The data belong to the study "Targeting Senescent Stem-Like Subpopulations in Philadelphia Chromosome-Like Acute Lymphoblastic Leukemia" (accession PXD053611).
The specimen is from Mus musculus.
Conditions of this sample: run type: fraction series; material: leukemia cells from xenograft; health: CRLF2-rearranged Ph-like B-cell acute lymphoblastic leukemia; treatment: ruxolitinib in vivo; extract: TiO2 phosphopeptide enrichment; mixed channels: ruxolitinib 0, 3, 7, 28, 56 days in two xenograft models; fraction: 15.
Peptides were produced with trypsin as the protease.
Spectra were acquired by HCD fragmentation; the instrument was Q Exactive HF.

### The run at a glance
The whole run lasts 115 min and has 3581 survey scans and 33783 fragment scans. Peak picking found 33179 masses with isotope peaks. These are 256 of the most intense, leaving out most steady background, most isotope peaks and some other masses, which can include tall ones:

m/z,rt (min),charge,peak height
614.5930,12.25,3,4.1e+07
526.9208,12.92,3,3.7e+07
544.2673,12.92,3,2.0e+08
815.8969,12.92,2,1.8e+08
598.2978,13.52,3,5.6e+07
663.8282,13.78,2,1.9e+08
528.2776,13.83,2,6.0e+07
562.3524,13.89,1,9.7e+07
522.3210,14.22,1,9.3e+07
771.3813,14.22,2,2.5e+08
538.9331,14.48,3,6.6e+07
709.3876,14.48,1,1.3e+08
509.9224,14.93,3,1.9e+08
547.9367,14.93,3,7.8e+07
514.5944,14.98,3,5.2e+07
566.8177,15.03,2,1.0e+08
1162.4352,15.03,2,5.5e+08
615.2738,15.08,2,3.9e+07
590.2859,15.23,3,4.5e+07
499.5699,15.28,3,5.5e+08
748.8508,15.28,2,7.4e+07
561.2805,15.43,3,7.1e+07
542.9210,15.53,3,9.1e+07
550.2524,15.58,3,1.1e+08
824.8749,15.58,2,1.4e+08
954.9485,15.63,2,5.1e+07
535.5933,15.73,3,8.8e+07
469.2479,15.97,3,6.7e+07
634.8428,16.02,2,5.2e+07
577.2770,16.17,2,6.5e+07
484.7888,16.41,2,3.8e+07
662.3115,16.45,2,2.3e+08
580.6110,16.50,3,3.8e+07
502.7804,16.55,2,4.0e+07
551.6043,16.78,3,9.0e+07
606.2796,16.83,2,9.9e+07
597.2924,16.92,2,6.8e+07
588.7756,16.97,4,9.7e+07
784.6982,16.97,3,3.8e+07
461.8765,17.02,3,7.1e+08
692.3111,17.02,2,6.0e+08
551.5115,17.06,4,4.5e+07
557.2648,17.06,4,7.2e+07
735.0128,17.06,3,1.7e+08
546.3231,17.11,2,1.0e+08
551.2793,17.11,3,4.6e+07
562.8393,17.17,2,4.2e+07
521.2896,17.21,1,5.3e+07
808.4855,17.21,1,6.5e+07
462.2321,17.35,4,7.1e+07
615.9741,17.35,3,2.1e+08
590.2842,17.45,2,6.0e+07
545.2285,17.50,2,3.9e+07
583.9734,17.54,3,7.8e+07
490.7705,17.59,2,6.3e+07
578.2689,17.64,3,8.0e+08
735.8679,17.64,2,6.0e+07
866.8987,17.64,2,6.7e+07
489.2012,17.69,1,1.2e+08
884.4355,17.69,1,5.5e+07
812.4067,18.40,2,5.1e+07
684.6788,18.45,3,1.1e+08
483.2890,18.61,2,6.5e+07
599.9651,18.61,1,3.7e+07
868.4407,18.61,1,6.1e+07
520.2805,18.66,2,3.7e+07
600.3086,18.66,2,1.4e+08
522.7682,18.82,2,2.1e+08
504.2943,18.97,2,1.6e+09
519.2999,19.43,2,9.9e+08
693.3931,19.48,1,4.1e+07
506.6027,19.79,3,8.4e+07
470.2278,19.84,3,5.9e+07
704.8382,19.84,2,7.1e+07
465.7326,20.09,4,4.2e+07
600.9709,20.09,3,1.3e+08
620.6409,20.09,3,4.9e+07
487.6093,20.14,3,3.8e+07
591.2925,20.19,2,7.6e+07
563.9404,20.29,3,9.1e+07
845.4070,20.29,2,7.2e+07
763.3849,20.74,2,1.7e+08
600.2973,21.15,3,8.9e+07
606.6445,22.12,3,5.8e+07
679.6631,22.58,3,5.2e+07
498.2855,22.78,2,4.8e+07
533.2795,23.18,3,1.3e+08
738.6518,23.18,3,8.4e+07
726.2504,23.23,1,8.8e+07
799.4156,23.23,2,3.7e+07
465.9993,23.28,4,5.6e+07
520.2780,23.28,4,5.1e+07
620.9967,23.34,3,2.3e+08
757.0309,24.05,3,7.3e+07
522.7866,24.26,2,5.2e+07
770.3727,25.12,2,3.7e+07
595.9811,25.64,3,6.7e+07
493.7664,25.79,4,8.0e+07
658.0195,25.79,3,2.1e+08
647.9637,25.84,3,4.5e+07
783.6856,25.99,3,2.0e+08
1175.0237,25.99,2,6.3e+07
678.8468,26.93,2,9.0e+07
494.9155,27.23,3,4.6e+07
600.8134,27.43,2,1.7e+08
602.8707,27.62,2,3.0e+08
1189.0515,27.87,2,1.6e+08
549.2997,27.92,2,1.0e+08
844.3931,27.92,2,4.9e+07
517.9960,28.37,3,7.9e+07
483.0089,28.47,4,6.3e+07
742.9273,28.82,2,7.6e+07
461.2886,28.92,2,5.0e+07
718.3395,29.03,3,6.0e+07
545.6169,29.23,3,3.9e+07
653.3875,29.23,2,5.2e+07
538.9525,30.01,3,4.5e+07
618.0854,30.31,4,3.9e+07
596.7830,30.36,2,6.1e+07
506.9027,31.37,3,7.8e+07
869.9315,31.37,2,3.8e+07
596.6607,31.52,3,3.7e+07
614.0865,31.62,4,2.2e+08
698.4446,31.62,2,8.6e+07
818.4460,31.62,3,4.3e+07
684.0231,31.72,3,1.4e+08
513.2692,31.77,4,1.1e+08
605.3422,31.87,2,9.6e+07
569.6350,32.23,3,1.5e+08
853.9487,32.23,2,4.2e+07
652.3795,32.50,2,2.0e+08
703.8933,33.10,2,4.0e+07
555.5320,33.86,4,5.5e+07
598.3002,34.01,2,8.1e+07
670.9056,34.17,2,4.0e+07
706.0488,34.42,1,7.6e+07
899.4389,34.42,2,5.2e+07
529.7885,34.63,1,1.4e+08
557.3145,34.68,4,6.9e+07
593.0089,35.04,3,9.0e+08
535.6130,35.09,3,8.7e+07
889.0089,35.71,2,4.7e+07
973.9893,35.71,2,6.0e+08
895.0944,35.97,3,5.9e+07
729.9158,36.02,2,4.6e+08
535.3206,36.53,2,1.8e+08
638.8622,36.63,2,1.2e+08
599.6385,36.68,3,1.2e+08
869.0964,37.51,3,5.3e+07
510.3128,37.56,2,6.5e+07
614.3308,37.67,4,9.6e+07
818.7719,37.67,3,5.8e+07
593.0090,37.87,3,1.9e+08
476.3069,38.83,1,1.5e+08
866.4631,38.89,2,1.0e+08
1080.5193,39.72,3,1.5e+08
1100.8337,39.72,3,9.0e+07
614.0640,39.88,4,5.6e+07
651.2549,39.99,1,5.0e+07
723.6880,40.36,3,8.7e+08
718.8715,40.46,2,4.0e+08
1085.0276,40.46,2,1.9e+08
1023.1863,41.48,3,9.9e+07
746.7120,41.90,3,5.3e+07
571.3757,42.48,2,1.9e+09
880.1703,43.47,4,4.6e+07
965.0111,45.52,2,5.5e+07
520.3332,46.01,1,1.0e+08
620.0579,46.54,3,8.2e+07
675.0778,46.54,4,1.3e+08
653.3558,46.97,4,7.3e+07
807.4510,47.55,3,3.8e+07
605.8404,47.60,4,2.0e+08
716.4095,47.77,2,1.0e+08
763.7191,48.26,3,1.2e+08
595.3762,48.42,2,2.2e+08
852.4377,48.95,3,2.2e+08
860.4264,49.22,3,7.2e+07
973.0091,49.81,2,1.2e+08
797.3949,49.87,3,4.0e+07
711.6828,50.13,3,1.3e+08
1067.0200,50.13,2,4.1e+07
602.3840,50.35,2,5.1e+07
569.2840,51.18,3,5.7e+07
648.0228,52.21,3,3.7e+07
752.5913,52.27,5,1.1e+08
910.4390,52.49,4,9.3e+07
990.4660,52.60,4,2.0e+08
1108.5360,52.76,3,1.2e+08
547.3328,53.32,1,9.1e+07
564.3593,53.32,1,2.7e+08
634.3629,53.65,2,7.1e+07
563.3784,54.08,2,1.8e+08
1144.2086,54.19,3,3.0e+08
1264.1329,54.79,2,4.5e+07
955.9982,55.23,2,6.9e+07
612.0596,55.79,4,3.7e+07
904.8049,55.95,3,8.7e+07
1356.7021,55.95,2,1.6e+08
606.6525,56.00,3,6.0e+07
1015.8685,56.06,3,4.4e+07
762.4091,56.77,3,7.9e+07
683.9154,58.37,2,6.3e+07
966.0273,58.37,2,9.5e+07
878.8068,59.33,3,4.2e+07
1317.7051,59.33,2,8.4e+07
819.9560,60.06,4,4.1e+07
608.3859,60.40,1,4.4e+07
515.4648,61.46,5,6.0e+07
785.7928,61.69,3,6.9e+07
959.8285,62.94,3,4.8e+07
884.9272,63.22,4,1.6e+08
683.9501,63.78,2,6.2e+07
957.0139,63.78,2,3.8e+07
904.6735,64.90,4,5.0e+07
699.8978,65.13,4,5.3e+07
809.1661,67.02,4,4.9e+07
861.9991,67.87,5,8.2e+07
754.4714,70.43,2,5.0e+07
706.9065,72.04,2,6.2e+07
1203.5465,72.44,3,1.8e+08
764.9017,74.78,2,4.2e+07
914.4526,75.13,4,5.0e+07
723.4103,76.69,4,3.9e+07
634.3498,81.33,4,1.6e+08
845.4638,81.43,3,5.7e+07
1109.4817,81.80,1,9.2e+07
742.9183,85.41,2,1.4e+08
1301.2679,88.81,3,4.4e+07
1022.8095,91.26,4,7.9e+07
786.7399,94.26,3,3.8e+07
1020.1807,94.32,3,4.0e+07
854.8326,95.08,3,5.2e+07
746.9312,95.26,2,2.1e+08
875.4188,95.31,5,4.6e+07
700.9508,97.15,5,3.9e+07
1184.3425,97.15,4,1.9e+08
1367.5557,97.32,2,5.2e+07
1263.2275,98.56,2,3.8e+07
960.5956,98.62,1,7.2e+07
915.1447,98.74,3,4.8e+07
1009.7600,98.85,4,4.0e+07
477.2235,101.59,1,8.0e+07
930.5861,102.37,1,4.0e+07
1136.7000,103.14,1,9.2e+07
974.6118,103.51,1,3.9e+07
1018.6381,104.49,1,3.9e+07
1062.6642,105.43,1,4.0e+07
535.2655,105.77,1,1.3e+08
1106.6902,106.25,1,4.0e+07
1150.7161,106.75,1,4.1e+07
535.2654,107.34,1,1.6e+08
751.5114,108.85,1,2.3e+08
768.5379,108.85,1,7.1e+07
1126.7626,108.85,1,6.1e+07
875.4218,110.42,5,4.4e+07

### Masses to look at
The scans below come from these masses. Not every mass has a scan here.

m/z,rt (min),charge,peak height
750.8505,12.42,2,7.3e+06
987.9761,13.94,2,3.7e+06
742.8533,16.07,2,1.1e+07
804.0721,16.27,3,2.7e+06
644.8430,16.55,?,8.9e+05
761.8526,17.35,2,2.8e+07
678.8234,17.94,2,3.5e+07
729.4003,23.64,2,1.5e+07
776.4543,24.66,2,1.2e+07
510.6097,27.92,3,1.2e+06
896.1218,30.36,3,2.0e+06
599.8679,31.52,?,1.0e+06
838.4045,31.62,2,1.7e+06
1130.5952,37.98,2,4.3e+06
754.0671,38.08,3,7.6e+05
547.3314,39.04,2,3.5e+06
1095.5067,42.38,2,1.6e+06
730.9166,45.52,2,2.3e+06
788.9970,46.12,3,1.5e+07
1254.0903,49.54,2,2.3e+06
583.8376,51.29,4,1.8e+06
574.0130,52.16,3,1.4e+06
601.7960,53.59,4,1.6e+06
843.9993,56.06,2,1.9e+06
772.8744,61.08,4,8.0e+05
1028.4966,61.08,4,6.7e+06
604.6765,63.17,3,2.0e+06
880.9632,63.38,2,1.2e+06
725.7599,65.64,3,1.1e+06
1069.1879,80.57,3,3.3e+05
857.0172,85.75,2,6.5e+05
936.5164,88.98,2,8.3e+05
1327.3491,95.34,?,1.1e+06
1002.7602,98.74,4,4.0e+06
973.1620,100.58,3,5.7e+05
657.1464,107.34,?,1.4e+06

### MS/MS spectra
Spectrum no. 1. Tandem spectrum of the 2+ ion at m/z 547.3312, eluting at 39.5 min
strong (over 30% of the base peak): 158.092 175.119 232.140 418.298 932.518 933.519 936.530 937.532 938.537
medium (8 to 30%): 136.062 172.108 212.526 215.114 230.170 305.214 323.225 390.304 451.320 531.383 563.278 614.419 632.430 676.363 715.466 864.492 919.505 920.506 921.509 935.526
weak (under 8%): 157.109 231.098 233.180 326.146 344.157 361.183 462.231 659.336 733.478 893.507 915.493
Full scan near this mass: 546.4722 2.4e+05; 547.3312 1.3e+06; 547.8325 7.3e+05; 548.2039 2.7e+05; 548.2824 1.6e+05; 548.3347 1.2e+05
Marked peaks: {"y1-H2O": 157.109, "y1-NH3": 158.092, "y1": 175.119, "y2-NH3": 215.114, "int. TE": 231.098, "y2": 232.140, "tag ion": 305.214, "y3-NH3": 344.157, "y3": 361.183, "a1": 390.304, "b1": 418.298, "y4": 462.231, "b2": 531.383, "y5": 563.278, "b3-H2O": 614.419, "b3": 632.430, "y6-NH3": 659.336, "y6": 676.363, "b4-H2O": 715.466, "b4": 733.478}
Call: [TMTpro]-ILTTEGR
Probability correct: 99%

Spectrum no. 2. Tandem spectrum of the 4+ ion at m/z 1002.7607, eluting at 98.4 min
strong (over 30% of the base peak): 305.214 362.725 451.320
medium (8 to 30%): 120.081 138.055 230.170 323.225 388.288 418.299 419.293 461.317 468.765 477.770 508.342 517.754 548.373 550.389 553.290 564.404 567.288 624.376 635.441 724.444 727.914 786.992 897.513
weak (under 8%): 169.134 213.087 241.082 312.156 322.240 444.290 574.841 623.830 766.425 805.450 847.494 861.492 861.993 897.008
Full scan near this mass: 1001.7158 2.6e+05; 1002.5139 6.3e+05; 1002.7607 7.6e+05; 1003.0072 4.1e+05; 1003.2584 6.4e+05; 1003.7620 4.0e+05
Marked peaks: {"int. PD": 213.087, "tag ion": 305.214, "int. PDV": 312.156, "b4-H3PO4++": 362.725, "y1": 451.320, "b1": 461.317, "b6-H3PO4++": 468.765, "b6++": 517.754, "y2": 564.404, "b7++": 567.288, "b8-H3PO4++": 574.841, "b8++": 623.830, "b9-H3PO4++": 624.376, "y3": 635.441, "b4-H3PO4": 724.444, "y12++": 786.992, "y13-H2O++": 861.492, "y13-H2O++ M+1": 861.993}
Call: [TMTpro]-RPPS[Phospho]PDVIVLSDS[Phospho]EQPSS[Phospho]PRVNGLTTVALK[TMTpro]
Probability correct: 30%
Alternatives: [TMTpro]-RPPS[Phospho]PDVIVLS[Phospho]DSEQPSS[Phospho]PRVNGLTTVALK[TMTpro] 25%; [TMTpro]-RPPS[Phospho]PDVIVLSDSEQPS[Phospho]S[Phospho]PRVNGLTTVALK[TMTpro] 15%

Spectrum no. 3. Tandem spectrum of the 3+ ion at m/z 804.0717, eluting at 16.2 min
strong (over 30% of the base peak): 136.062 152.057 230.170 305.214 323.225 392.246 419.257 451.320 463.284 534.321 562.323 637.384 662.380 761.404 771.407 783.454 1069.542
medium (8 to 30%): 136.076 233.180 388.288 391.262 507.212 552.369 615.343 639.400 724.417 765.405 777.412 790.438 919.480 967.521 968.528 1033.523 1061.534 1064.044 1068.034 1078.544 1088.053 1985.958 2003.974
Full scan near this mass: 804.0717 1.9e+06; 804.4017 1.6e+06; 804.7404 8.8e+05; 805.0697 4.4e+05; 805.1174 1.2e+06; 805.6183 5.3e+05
Marked peaks: {"tag ion": 305.214, "b1": 392.246, "y1": 451.320, "b2": 463.284, "b3": 534.321, "y2": 552.369, "y8++": 562.323, "y3": 639.400, "b4": 662.380, "precursor-H3PO4+++": 771.407, "y5": 783.454, "b5": 790.438, "b6": 919.480, "b7": 1033.523}
Call: [TMTpro]-SAAQQENSS[Phospho]PSRGSSTK[TMTpro]
Probability correct: 80%
Alternatives: [TMTpro]-SAAQQENS[Phospho]SPSRGSSTK[TMTpro] 15%

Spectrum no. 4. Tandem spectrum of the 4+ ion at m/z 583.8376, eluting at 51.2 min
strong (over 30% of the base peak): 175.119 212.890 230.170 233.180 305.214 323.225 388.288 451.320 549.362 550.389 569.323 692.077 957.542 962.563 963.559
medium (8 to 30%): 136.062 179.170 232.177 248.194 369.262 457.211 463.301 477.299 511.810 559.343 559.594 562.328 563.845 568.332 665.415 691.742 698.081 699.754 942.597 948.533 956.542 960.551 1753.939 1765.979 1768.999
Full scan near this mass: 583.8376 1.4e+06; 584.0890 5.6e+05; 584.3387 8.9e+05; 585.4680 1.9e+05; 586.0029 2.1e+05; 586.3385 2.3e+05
Marked peaks: {"tag ion": 305.214, "b1++": 369.262, "y1": 451.320, "b3++": 477.299, "b4-H3PO4++": 511.810, "y4++": 549.362, "y2": 550.389, "precursor-H3PO4++++": 559.343, "precursor-H3PO4++++ M+1": 559.594, "b5-H3PO4++": 569.323, "y3": 665.415}
Call: [TMTpro]-K[TMTpro]SES[Phospho]DK[TMTpro]DVK[TMTpro]
Probability correct: 95%

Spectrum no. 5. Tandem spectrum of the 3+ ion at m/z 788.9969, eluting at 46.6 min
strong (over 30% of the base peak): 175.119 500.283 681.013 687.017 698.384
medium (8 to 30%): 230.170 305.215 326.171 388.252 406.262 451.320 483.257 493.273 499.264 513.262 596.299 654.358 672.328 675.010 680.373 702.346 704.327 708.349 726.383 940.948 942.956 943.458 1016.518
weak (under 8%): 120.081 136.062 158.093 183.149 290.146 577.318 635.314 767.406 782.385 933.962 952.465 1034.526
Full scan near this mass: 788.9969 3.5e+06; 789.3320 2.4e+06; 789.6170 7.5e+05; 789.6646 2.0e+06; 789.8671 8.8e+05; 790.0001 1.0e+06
Marked peaks: none
Call: no confident match

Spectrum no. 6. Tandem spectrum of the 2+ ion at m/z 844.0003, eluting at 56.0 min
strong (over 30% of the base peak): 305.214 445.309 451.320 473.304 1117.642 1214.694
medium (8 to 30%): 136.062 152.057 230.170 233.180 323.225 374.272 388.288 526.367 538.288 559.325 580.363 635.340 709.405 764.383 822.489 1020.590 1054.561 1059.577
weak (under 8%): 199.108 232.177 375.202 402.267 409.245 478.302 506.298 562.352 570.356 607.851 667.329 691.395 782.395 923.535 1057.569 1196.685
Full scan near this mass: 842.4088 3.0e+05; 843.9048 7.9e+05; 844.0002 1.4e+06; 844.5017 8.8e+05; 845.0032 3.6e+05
Marked peaks: {"int. PT": 199.108, "tag ion": 305.214, "a1": 374.272, "b1": 402.267, "int. PPTI": 409.245, "a2": 445.309, "y1": 451.320, "b2": 473.304, "int. PPPTI": 506.298, "int. PPTIE": 538.288, "y7++": 559.325, "y2-H2O": 562.352, "b3": 570.356, "y2": 580.363, "y8++": 607.851, "int. PPPTIE": 635.340, "int. PPTIEE": 667.329, "y3-H2O": 691.395, "y3": 709.405, "y4": 822.489, "y5": 923.535, "y6": 1020.590, "y7": 1117.642, "y8-H2O": 1196.685, "y8": 1214.694}
Call: [TMTpro]-PAPPPTIEEK[TMTpro]
Probability correct: 99%

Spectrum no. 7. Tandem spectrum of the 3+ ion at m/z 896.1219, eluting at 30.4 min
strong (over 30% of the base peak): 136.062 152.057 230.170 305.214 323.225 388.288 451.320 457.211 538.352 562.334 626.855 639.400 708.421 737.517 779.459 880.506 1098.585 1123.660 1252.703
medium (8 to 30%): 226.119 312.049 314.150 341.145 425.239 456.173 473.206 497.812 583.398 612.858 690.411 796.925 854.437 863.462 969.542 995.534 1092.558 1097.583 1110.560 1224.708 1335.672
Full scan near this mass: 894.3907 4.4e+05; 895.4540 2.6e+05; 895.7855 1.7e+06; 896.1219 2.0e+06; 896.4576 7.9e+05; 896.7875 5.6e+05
Marked peaks: {"int. PQ": 226.119, "tag ion": 305.214, "int. PQD": 341.145, "y1": 451.320, "int. PQDD": 456.173, "b3++": 497.812, "y2": 538.352, "b4++": 562.334, "b5++": 626.855, "y3": 639.400, "y4-H3PO4": 708.421, "b1": 737.517, "y5-H3PO4": 779.459, "b8++": 796.925, "b9++": 854.437, "y6-H3PO4": 880.506, "y7-H3PO4": 995.534, "y8-H3PO4": 1110.560, "b4": 1123.660, "a5": 1224.708, "b5": 1252.703, "y10-H3PO4": 1335.672}
Call: [TMTpro]-K[TMTpro]QEEEPQDDTAS[Phospho]TSK[TMTpro] picked at isotope +1
Probability correct: 95%

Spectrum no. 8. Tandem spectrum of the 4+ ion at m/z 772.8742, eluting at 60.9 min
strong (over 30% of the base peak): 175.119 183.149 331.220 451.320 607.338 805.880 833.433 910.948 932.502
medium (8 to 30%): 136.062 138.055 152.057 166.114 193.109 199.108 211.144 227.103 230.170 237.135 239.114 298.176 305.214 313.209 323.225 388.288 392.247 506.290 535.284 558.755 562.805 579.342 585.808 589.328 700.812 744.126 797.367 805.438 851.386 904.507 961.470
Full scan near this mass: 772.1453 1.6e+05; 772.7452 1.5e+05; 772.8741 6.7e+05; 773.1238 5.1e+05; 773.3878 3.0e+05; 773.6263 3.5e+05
Marked peaks: {"y2++": 166.114, "y1": 175.119, "int. PL-CO": 183.149, "int. TP": 199.108, "int. PL": 211.144, "int. PE": 227.103, "int. VH": 237.135, "int. HT": 239.114, "int. PIS": 298.176, "tag ion": 305.214, "y2-H2O": 313.209, "y2": 331.220, "b1": 392.247, "b2": 506.290, "b7++": 535.284, "y9++": 558.755, "a3": 579.342, "b8++": 585.808, "b3-H2O": 589.328, "b3": 607.338, "y12-H3PO4++": 700.812, "a5": 805.438, "y14-H3PO4++": 805.880, "b5": 833.433, "a6": 904.507, "y16-H3PO4++": 910.948, "b6": 932.502, "y17-H3PO4++": 961.470}
Call: [TMTpro]-SNTPEVHTPLPISQS[Phospho]PENESNDRR
Probability correct: 75%
Alternatives: [TMTpro]-SNTPEVHTPLPIS[Phospho]QSPENESNDRR 20%

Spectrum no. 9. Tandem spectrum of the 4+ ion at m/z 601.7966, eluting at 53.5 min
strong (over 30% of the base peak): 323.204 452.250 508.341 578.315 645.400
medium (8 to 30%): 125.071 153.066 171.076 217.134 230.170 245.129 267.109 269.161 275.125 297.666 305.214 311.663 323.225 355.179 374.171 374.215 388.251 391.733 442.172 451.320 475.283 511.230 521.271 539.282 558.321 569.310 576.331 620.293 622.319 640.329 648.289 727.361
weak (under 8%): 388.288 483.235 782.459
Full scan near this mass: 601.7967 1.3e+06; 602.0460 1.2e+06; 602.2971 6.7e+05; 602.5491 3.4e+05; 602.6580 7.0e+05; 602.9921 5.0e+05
Marked peaks: {"int. PF-CO": 217.134, "int. PF": 245.129, "int. EH": 267.109, "int. HH": 275.125, "tag ion": 305.214, "y3++": 323.204, "int. PFE": 374.171, "y4++": 391.733, "y1": 451.320, "b1": 452.250, "b2-CH4SO": 475.283, "y2": 508.341, "int. PFEH": 511.230, "b2-H2O": 521.271, "b2": 539.282, "y7-H2O++": 569.310, "b3-CH4SO": 576.331, "y7++": 578.315, "b3-H2O": 622.319, "b3": 640.329, "y3": 645.400, "int. PFEHH": 648.289, "b4": 727.361, "y4": 782.459}
Call: [TMTpro]-M[Oxidation]STSQNS[Phospho]IPFEHHGK[TMTpro]
Probability correct: 60%
Alternatives: [TMTpro]-M[Oxidation]STS[Phospho]QNSIPFEHHGK[TMTpro] 30%

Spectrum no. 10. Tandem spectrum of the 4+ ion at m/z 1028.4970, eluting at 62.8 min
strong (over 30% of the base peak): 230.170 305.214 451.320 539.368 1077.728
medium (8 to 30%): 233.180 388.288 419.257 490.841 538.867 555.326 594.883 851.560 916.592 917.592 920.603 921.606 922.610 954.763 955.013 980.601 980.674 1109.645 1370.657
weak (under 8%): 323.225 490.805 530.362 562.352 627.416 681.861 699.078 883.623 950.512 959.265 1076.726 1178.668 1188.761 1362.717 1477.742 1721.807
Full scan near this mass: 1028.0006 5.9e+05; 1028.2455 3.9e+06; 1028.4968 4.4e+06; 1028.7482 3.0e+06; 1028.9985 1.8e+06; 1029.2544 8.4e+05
Marked peaks: {"tag ion": 305.214, "b11-H3PO4++": 681.861, "b9": 1178.668, "b11-H3PO4": 1362.717, "precursor+++": 1370.657, "b12-H3PO4": 1477.742}
Call: [TMTpro]-AHPPMIAVGS[Phospho]DDSSPNSM[Oxidation]AK[TMTpro]VQIFEYNENTR picked at isotope +1
Probability correct: 35%
Alternatives: [TMTpro]-TSARVQS[Phospho]SAEDAQESQWEGEASEGGHEK[TMTpro]K[TMTpro] 15%; [TMTpro]-AHPPMIAVGSDDSSPNSM[Oxidation]AK[TMTpro]VQIFEY[Phospho]NENTR picked at isotope +1 10%

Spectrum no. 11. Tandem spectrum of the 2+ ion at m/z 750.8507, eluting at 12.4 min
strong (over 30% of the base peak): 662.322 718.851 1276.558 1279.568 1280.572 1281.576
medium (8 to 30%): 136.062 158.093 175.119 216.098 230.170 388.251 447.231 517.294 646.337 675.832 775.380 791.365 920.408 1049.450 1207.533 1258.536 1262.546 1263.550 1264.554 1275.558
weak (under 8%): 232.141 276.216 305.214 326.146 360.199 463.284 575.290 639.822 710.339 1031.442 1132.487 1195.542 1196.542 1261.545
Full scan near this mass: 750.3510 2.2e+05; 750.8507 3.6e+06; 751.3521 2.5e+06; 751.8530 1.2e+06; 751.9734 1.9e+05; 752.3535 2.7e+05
Marked peaks: {"y1-NH3": 158.093, "y1": 175.119, "y2": 232.141, "tag ion": 305.214, "y3": 360.199, "y4": 447.231, "b2-CH4SO": 517.294, "y5": 575.290, "b3-CH4SO": 646.337, "y6": 662.322, "b3": 710.339, "precursor-CH4SO++": 718.851, "b4-CH4SO": 775.380, "y7": 791.365, "y8": 920.408, "y9-H2O": 1031.442, "y9": 1049.450}
Call: [TMTpro]-M[Oxidation]EEESQSQGR
Probability correct: 99%

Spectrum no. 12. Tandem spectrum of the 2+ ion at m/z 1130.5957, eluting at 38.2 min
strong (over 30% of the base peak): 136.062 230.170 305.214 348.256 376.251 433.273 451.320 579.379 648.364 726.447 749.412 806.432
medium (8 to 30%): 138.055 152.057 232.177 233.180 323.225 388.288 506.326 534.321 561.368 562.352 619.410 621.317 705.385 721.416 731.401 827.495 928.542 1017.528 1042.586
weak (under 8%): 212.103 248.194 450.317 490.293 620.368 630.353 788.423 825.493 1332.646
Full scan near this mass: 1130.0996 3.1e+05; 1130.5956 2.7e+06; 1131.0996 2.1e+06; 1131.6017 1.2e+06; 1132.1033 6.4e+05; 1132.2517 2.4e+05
Marked peaks: {"int. PN": 212.103, "tag ion": 305.214, "a1": 348.256, "b1": 376.251, "b2": 433.273, "y1": 451.320, "a3": 506.326, "b3": 534.321, "y2-H2O": 561.368, "y2-NH3": 562.352, "y2": 579.379, "a4": 620.368, "b4-H2O": 630.353, "b4": 648.364, "a5": 721.416, "y3": 726.447, "b5-H2O": 731.401, "b5": 749.412, "b6-H2O": 788.423, "b6": 806.432, "y4": 827.495, "y5": 928.542, "b8": 1017.528, "y6": 1042.586, "b11": 1332.646}
Call: [TMTpro]-AGTNTGPNNSNTTFQK[TMTpro]
Probability correct: 99%

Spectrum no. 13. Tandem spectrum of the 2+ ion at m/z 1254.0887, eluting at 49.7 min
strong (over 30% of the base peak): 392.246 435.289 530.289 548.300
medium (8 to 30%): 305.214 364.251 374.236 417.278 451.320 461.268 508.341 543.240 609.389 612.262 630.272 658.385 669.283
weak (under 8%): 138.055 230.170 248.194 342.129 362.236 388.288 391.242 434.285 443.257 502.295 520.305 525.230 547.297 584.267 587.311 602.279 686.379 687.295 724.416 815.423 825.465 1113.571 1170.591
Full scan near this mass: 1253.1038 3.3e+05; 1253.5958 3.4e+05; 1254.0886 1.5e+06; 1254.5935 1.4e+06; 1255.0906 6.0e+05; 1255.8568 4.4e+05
Marked peaks: {"tag ion": 305.214, "a1": 364.251, "b1": 392.246, "y1": 451.320, "y2": 508.341, "b2-H2O": 525.230, "b2": 543.240, "a3": 602.279, "y3": 609.389, "b3-H2O": 612.262, "b3": 630.272, "b4-H2O": 669.283, "b4": 687.295, "y4": 724.416, "y5": 825.465, "y8": 1113.571, "y9": 1170.591}
Call: [TMTpro]-SC[Trioxidation]SGVEFSTSGSSNTDTGK[TMTpro]
Probability correct: 90%

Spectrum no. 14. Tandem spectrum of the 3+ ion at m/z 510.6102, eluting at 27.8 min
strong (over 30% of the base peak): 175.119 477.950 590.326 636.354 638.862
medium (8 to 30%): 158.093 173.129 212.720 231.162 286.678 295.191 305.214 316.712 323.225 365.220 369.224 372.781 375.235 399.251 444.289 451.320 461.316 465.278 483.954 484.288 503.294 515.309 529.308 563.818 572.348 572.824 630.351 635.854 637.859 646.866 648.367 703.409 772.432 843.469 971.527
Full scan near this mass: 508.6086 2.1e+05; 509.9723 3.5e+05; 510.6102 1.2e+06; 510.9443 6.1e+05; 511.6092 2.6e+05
Marked peaks: {"y1-NH3": 158.093, "y1": 175.119, "b1++": 231.162, "b2-NH3++": 286.678, "b2++": 295.191, "tag ion": 305.214, "b4-H3PO4++": 365.220, "y3": 375.235, "b1": 461.316, "b6-H3PO4++": 465.278, "precursor-H3PO4+++": 477.950, "y4": 503.294, "b7-H3PO4++": 529.308, "b2-NH3": 572.348, "b8-H3PO4++": 572.824, "y5": 590.326, "y6": 703.409, "y7-H3PO4": 772.432, "y8-H3PO4": 843.469, "y9-H3PO4": 971.527}
Call: [TMTpro]-RQAS[Phospho]LSQSIR
Probability correct: 99%

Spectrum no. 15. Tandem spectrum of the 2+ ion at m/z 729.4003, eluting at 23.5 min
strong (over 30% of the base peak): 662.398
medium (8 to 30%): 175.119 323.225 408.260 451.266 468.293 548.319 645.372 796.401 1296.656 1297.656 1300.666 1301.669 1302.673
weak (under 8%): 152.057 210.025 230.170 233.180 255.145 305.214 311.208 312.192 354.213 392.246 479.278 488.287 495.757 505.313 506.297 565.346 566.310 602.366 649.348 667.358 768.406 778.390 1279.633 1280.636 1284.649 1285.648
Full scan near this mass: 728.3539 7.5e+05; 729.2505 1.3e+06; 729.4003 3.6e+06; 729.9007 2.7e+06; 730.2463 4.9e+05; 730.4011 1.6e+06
Marked peaks: {"y1": 175.119, "tag ion": 305.214, "y3-NH3": 354.213, "b1": 392.246, "y4-NH3": 451.266, "y4": 468.293, "b2": 479.278, "int. PPPPV": 488.287, "y5-NH3": 548.319, "y5": 565.346, "b3": 566.310, "y6-NH3": 645.372, "b4-H2O": 649.348, "y6": 662.398, "b4": 667.358, "a5": 768.406, "b5-H2O": 778.390, "b5": 796.401}
Call: [TMTpro]-SSSTEPPPPVR
Probability correct: 99%

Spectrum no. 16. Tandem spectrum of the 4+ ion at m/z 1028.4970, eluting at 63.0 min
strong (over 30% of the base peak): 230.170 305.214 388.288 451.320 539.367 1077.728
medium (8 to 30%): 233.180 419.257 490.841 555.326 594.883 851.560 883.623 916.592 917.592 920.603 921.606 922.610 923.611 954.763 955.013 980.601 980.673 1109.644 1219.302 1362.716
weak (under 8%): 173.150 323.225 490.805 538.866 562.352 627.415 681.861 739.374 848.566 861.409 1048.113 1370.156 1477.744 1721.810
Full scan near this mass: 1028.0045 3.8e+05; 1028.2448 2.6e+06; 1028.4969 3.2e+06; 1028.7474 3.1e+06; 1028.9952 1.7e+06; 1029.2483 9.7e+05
Marked peaks: {"tag ion": 305.214, "b11-H3PO4++": 681.861, "b12-H3PO4++": 739.374, "b11-H3PO4": 1362.716, "b12-H3PO4": 1477.744}
Call: [TMTpro]-AHPPMIAVGS[Phospho]DDSSPNSM[Oxidation]AK[TMTpro]VQIFEYNENTR picked at isotope +1
Probability correct: 55%

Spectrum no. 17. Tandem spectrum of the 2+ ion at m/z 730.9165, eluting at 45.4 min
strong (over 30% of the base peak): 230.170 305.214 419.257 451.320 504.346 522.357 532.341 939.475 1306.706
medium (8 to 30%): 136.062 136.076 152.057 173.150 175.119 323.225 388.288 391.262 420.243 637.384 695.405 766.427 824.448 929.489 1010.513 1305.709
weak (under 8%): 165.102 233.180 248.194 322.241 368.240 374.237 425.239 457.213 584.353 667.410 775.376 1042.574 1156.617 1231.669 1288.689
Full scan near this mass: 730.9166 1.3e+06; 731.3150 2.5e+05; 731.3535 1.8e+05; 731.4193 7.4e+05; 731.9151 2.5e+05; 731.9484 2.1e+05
Marked peaks: {"imm. Y": 136.076, "tag ion": 305.214, "a1": 391.262, "b1": 419.257, "y1": 451.320, "a2": 504.346, "y2": 522.357, "b2": 532.341, "y3": 637.384, "a3": 667.410, "b3": 695.405, "y4": 766.427, "b4": 824.448, "y5": 929.489, "b5": 939.475, "b6": 1010.513, "y6": 1042.574}
Call: [TMTpro]-NIYEDAK[TMTpro]
Probability correct: 99%

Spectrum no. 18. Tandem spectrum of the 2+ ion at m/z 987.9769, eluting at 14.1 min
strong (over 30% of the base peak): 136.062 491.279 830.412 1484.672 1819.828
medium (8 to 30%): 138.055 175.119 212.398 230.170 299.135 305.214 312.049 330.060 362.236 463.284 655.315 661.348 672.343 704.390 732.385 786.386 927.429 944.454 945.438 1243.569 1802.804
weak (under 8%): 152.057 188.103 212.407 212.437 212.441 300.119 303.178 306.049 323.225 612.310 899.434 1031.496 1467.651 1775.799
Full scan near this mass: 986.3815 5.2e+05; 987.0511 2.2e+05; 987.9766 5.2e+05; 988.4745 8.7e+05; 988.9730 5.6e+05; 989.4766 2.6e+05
Marked peaks: {"y1": 175.119, "int. P[Oxidation]GQ": 299.135, "int. EP[Oxidation]G": 300.119, "y3": 303.178, "tag ion": 305.214, "b1": 362.236, "a2": 463.284, "b2": 491.279, "y7-NH3": 655.315, "b4": 661.348, "y7": 672.343, "a5": 704.390, "b5": 732.385, "y9": 830.412, "y10-NH3": 927.429, "y10": 944.454, "b8": 1031.496, "y13": 1243.569, "y16-NH3": 1467.651, "y16": 1484.672}
Call: [TMTpro]-GEP[Oxidation]GAP[Oxidation]GENGTP[Oxidation]GQAGAR
Probability correct: 75%

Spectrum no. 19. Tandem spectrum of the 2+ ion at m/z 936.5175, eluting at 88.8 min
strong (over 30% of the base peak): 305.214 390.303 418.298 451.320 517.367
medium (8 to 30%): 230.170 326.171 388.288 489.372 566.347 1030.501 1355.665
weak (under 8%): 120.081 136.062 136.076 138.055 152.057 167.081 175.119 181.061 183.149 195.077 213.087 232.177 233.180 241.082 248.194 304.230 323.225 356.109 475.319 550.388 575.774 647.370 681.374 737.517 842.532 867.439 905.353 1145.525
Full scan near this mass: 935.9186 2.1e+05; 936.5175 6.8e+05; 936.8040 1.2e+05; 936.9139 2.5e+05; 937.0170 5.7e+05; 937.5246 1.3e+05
Marked peaks: {"imm. Y": 136.076, "tag ion": 305.214, "int. PLD": 326.171, "a1": 390.303, "b1": 418.298, "y1": 451.320, "a2": 489.372, "b2": 517.367, "y2": 566.347, "y3": 681.374, "b5": 842.532, "y5": 867.439, "y6": 1030.501, "y7": 1145.525, "y9": 1355.665}
Call: [TMTpro]-LVPLDYGEDDK[TMTpro]
Probability correct: 99%

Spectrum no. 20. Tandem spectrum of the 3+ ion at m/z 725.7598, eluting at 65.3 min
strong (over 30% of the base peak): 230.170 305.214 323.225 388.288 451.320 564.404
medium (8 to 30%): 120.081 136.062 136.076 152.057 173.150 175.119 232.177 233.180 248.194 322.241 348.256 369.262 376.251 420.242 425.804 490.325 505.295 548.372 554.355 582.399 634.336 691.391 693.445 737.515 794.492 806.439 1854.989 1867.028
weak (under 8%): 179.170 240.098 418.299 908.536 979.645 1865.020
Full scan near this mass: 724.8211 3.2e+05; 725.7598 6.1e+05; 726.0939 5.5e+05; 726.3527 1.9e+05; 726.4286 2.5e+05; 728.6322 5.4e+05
Marked peaks: {"tag ion": 305.214, "b1++": 369.262, "b2++": 425.804, "y1": 451.320, "b3++": 490.325, "b4++": 554.355, "y2": 564.404, "b6++": 691.391, "y3": 693.445, "b1": 737.515, "y4": 794.492, "b8++": 806.439, "y5": 908.536, "b3": 979.645}
Call: [TMTpro]-K[TMTpro]LEQC[Carbamidomethyl]NTELK[TMTpro]
Probability correct: 99%

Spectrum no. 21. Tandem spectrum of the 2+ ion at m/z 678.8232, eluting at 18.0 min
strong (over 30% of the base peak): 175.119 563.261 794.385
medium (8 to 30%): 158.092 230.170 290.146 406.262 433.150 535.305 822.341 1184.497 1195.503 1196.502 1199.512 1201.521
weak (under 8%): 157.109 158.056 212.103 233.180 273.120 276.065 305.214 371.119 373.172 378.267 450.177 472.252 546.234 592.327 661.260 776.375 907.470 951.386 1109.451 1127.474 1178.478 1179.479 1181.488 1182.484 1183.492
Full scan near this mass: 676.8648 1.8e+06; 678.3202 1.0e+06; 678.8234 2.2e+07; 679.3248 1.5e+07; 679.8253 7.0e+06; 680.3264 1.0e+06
Marked peaks: {"y1-H2O": 157.109, "y1-NH3": 158.092, "y1": 175.119, "y2-NH3": 273.120, "int. C[Carbamidomethyl]D": 276.065, "y2": 290.146, "tag ion": 305.214, "int. GSDL": 373.172, "a1": 378.267, "b1": 406.262, "y3-NH3": 433.150, "y3": 450.177, "b2": 535.305, "y4-NH3": 546.234, "y4": 563.261, "b3": 592.327, "y5-NH3": 661.260, "b5-H2O": 776.375, "b5": 794.385, "y7": 822.341, "b6": 907.470, "y8": 951.386}
Call: [TMTpro]-TEGSDLC[Carbamidomethyl]DR
Probability correct: 99%

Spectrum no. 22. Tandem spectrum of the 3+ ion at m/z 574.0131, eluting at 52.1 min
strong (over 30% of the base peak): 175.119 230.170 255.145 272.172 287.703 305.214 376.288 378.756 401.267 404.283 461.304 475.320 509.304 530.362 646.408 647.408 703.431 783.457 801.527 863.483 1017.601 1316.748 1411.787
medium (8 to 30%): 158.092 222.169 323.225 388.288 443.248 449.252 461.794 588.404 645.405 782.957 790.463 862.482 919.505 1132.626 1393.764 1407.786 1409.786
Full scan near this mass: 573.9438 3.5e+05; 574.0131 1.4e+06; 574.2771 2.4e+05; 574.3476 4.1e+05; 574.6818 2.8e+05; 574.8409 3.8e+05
Marked peaks: {"y1-NH3": 158.092, "y1": 175.119, "y2-NH3": 255.145, "y2": 272.172, "tag ion": 305.214, "a1": 376.288, "y4++": 401.267, "b1": 404.283, "b2": 475.320, "y6++": 509.304, "int. PK[TMTpro]": 530.362, "b3": 588.404, "b4": 703.431, "b5": 790.463, "y4": 801.527, "b6": 919.505, "y6": 1017.601, "y7": 1132.626, "y9": 1316.748}
Call: [TMTpro]-VALDSEPK[TMTpro]PR
Probability correct: 99%

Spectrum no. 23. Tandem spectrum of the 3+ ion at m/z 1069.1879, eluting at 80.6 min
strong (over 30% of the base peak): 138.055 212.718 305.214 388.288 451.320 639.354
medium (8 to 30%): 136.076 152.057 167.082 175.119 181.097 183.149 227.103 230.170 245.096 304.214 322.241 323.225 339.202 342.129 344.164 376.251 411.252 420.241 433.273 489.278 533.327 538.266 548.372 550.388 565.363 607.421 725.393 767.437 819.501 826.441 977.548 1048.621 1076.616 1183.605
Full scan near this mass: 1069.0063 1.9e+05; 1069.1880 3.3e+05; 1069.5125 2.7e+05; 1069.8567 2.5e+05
Marked peaks: {"tag ion": 305.214, "int. PIQ": 339.202, "int. VPM[Oxidation]": 344.164, "b1": 433.273, "y1": 451.320, "b6-H3PO4++": 489.278, "b6++": 538.266, "y2": 565.363, "b3-H3PO4": 639.354, "y3": 725.393, "y4": 826.441, "b6-H3PO4": 977.548, "b7-H3PO4": 1076.616, "y8": 1183.605}
Call: [TMTpro]-QHS[Phospho]PIQVPM[Oxidation]VAGS[Phospho]PLGATQTC[Carbamidomethyl]NK[TMTpro]
Probability correct: 90%

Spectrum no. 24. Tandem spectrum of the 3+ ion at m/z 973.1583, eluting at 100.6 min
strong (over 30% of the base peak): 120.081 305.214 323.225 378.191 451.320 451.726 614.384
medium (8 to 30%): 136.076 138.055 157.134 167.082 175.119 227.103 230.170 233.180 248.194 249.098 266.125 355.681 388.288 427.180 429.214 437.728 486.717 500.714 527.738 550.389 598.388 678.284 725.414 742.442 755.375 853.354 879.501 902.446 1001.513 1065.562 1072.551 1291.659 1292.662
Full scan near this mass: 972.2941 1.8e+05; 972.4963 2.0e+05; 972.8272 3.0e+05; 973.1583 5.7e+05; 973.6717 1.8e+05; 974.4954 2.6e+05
Marked peaks: none
Call: no confident match

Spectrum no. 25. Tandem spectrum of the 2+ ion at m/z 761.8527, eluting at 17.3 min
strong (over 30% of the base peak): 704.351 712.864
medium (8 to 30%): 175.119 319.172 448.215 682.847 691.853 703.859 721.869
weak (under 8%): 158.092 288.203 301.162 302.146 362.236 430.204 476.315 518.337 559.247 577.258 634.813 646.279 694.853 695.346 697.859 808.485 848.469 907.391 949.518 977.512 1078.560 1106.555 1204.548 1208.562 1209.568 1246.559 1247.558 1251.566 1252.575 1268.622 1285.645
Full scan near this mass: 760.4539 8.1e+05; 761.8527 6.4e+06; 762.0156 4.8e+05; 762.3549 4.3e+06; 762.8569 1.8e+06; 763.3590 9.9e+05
Marked peaks: {"y1-NH3": 158.092, "y1": 175.119, "y3-H2O": 301.162, "y3-NH3": 302.146, "y3": 319.172, "b1": 362.236, "y4-H2O": 430.204, "y4": 448.215, "b2": 518.337, "y5-H2O": 559.247, "y5": 577.258, "y6-H3PO4": 646.279, "precursor-H3PO4++": 712.864, "b6-H3PO4": 848.469, "y9-H3PO4": 907.391, "b7-H3PO4": 977.512, "b8-H3PO4": 1106.555}
Call: [TMTpro]-GRGFGS[Phospho]EEGSR
Probability correct: 99%

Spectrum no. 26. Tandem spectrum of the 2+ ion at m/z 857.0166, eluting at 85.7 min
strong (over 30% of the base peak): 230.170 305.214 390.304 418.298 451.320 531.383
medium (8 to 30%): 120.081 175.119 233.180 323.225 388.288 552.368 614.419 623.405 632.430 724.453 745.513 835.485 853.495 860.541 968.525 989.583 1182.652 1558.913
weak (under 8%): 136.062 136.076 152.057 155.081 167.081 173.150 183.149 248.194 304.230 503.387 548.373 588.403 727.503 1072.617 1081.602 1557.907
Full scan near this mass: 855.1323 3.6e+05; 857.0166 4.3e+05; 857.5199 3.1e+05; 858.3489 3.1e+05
Marked peaks: {"tag ion": 305.214, "a1": 390.304, "b1": 418.298, "y1": 451.320, "a2": 503.387, "b2": 531.383, "y2": 552.368, "b3-H2O": 614.419, "y3": 623.405, "b3": 632.430, "y4": 724.453, "b4-H2O": 727.503, "b4": 745.513, "y5-H2O": 835.485, "y5": 853.495, "b5": 860.541, "y6": 968.525, "b6": 989.583, "b7-H2O": 1072.617, "y7": 1081.602, "y8": 1182.652}
Call: [TMTpro]-IITLDETATK[TMTpro]
Probability correct: 99%

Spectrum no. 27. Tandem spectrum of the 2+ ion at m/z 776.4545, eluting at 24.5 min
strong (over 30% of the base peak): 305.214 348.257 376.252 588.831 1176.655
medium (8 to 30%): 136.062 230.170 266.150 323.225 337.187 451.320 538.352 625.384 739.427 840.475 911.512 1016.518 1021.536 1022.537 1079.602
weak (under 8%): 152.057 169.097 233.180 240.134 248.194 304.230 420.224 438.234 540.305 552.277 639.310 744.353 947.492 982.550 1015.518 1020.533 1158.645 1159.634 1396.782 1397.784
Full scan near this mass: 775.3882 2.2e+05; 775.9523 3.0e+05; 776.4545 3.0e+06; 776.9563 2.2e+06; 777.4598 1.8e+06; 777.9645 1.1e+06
Marked peaks: {"int. PA": 169.097, "int. PAA": 240.134, "int. PPA": 266.150, "tag ion": 305.214, "int. PPAA": 337.187, "a1": 348.257, "b1": 376.252, "int. PPAAT": 438.234, "y1": 451.320, "y2": 538.352, "y8++": 540.305, "int. PPAATN": 552.277, "y9++": 588.831, "y3": 625.384, "y4": 739.427, "y5": 840.475, "y6": 911.512, "y7": 982.550, "y8": 1079.602, "y9-H2O": 1158.645, "y9-NH3": 1159.634, "y9": 1176.655}
Call: [TMTpro]-APPAATNSSK[TMTpro]
Probability correct: 99%

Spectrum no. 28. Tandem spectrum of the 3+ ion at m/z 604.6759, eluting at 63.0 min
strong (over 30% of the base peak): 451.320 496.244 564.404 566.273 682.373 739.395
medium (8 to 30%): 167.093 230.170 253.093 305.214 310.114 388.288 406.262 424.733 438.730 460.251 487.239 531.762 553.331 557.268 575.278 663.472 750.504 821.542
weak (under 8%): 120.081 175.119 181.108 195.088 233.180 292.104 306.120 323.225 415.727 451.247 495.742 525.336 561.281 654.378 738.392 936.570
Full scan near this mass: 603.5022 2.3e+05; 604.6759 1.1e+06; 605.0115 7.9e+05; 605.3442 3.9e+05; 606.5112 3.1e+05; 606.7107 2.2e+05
Marked peaks: {"imm. F": 120.081, "int. GH-CO": 167.093, "int. GH": 195.088, "int. HD": 253.093, "tag ion": 305.214, "int. GHD": 310.114, "b1": 406.262, "b5++": 438.730, "y1": 451.320, "b6-H2O++": 487.239, "b6++": 496.244, "a2": 525.336, "b7++": 531.762, "b2": 553.331, "y2": 564.404, "b8-H2O++": 566.273, "b8++": 575.278, "a3": 654.378, "y3": 663.472, "b3": 682.373, "b4": 739.395, "y4": 750.504, "y5": 821.542, "y6": 936.570}
Call: [TMTpro]-TFEGHDASVLK[TMTpro]
Probability correct: 99%

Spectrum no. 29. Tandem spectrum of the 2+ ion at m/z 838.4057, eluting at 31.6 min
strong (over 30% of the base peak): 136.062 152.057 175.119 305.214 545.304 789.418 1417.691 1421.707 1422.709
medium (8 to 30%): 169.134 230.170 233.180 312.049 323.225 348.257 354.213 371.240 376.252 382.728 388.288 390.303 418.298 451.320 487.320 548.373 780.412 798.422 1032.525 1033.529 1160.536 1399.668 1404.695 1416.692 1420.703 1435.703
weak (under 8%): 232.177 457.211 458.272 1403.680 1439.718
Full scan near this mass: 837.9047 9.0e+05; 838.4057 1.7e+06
Marked peaks: {"y1": 175.119, "tag ion": 305.214, "y3-NH3": 354.213, "y3": 371.240, "a1": 390.303, "b1": 418.298, "y4": 458.272, "b2-H3PO4": 487.320, "y5": 545.304, "b7-H3PO4": 1032.525, "b7-H3PO4 M+1": 1033.529}
Call: [TMTpro]-LS[Phospho]QSSQDSSPVR picked at isotope +1
Probability correct: 45%
Alternatives: [TMTpro]-LSQS[Phospho]SQDSSPVR picked at isotope +1 30%; [TMTpro]-LSQSS[Phospho]QDSSPVR picked at isotope +1 15%

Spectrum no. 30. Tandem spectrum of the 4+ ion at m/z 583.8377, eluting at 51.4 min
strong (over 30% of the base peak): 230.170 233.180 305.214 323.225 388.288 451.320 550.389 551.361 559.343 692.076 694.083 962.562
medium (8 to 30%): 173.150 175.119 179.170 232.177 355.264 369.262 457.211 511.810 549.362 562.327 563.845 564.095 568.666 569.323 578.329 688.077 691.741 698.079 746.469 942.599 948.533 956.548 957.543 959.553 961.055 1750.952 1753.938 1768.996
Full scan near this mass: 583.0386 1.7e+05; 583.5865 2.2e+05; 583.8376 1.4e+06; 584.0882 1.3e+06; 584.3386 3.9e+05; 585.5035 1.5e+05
The same precursor as scan 4 and at about the same time. Recurring here: scan 4's b1++, y1, y2 and y4++.
Marked peaks: {"tag ion": 305.214, "b1++": 369.262, "y1": 451.320, "b4-H3PO4++": 511.810, "y4++": 549.362, "y2": 550.389, "precursor-H3PO4++++": 559.343, "b5-H3PO4++": 569.323}
Call: [TMTpro]-K[TMTpro]SES[Phospho]DK[TMTpro]DVK[TMTpro]
Probability correct: 70%
Alternatives: [TMTpro]-K[TMTpro]S[Phospho]ESDK[TMTpro]DVK[TMTpro] 30%

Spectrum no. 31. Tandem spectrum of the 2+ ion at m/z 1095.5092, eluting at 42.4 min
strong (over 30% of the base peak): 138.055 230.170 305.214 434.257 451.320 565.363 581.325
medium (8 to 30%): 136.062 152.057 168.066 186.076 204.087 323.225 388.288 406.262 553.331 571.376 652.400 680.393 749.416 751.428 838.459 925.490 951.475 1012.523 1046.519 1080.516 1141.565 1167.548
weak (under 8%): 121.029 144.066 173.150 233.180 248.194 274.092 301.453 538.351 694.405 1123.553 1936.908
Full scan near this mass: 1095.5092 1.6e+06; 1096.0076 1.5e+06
Marked peaks: {"tag ion": 305.214, "a1": 406.262, "b1": 434.257, "y1": 451.320, "a2": 553.331, "y2": 565.363, "b2": 581.325, "a3": 652.400, "b3": 680.393, "y3": 694.405, "b4-H3PO4": 749.416, "y4": 751.428, "y5": 838.459, "y6": 925.490, "b6-H3PO4": 951.475, "y7": 1012.523, "precursor-H3PO4++": 1046.519, "b7-H3PO4": 1080.516, "y8-H2O": 1123.553, "y8": 1141.565, "b8-H3PO4": 1167.548}
Call: [TMTpro]-EFVS[Phospho]SDESSSGENK[TMTpro]
Probability correct: 70%
Alternatives: [TMTpro]-EFVSS[Phospho]DESSSGENK[TMTpro] 30%

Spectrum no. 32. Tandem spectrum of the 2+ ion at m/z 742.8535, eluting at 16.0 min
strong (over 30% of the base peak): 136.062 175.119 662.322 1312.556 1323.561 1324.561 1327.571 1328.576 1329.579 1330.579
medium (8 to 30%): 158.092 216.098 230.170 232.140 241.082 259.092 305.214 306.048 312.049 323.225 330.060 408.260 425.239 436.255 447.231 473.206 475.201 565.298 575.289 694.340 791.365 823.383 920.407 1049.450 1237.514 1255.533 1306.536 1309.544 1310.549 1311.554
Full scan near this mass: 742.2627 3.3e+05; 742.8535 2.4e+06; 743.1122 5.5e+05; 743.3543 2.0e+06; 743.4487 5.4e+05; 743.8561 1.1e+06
Against scan 11, the neutral mass is about 15.99 Da lighter. The peaks in common include that scan's y1, y2, y4, y5, y6, y7, y8 and y9. Moved by the same mass: that scan's b3 to 694.340.
Marked peaks: {"y1-NH3": 158.092, "y1": 175.119, "y2": 232.140, "tag ion": 305.214, "a1": 408.260, "b1": 436.255, "y4": 447.231, "b2": 565.298, "y5": 575.289, "y6": 662.322, "b3": 694.340, "y7": 791.365, "b4": 823.383, "y8": 920.407, "y9": 1049.450}
Call: [TMTpro]-MEEESQSQGR
Probability correct: 99%

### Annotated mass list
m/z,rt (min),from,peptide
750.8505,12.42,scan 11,[TMTpro]-M[Oxidation]EEESQSQGR
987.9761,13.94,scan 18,[TMTpro]-GEP[Oxidation]GAP[Oxidation]GENGTP[Oxidation]GQAGAR (uncertain)
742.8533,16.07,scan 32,[TMTpro]-MEEESQSQGR
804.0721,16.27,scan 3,[TMTpro]-SAAQQENSS[Phospho]PSRGSSTK[TMTpro] (site uncertain)
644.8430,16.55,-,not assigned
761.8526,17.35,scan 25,[TMTpro]-GRGFGS[Phospho]EEGSR
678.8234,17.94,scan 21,[TMTpro]-TEGSDLC[Carbamidomethyl]DR
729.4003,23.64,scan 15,[TMTpro]-SSSTEPPPPVR
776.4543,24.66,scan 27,[TMTpro]-APPAATNSSK[TMTpro]
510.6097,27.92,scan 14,[TMTpro]-RQAS[Phospho]LSQSIR
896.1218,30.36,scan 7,[TMTpro]-K[TMTpro]QEEEPQDDTAS[Phospho]TSK[TMTpro] picked at isotope +1
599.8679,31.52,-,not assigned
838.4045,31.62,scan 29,[TMTpro]-LS[Phospho]QSSQDSSPVR picked at isotope +1 (site uncertain)
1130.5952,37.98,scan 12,[TMTpro]-AGTNTGPNNSNTTFQK[TMTpro]
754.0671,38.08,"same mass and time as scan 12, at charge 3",[TMTpro]-AGTNTGPNNSNTTFQK[TMTpro]
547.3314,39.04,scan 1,[TMTpro]-ILTTEGR
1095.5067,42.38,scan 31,[TMTpro]-EFVS[Phospho]SDESSSGENK[TMTpro] (site uncertain)
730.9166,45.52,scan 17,[TMTpro]-NIYEDAK[TMTpro]
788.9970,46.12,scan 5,not assigned
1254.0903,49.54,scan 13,[TMTpro]-SC[Trioxidation]SGVEFSTSGSSNTDTGK[TMTpro]
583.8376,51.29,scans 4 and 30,[TMTpro]-K[TMTpro]SES[Phospho]DK[TMTpro]DVK[TMTpro]
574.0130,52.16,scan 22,[TMTpro]-VALDSEPK[TMTpro]PR
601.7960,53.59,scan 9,[TMTpro]-M[Oxidation]STSQNS[Phospho]IPFEHHGK[TMTpro] (site uncertain)
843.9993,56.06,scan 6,[TMTpro]-PAPPPTIEEK[TMTpro]
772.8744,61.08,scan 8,[TMTpro]-SNTPEVHTPLPISQS[Phospho]PENESNDRR (site uncertain)
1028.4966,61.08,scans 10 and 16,[TMTpro]-AHPPMIAVGS[Phospho]DDSSPNSM[Oxidation]AK[TMTpro]VQIFEYNENTR picked at isotope +1 (uncertain)
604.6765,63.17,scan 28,[TMTpro]-TFEGHDASVLK[TMTpro]
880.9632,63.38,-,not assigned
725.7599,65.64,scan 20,[TMTpro]-K[TMTpro]LEQC[Carbamidomethyl]NTELK[TMTpro]
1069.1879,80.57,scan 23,[TMTpro]-QHS[Phospho]PIQVPM[Oxidation]VAGS[Phospho]PLGATQTC[Carbamidomethyl]NK[TMTpro]
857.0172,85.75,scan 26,[TMTpro]-IITLDETATK[TMTpro]
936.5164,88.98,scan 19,[TMTpro]-LVPLDYGEDDK[TMTpro]
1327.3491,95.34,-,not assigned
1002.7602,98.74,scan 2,[TMTpro]-RPPS[Phospho]PDVIVLSDS[Phospho]EQPSS[Phospho]PRVNGLTTVALK[TMTpro] (only a guess)
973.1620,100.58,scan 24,not assigned
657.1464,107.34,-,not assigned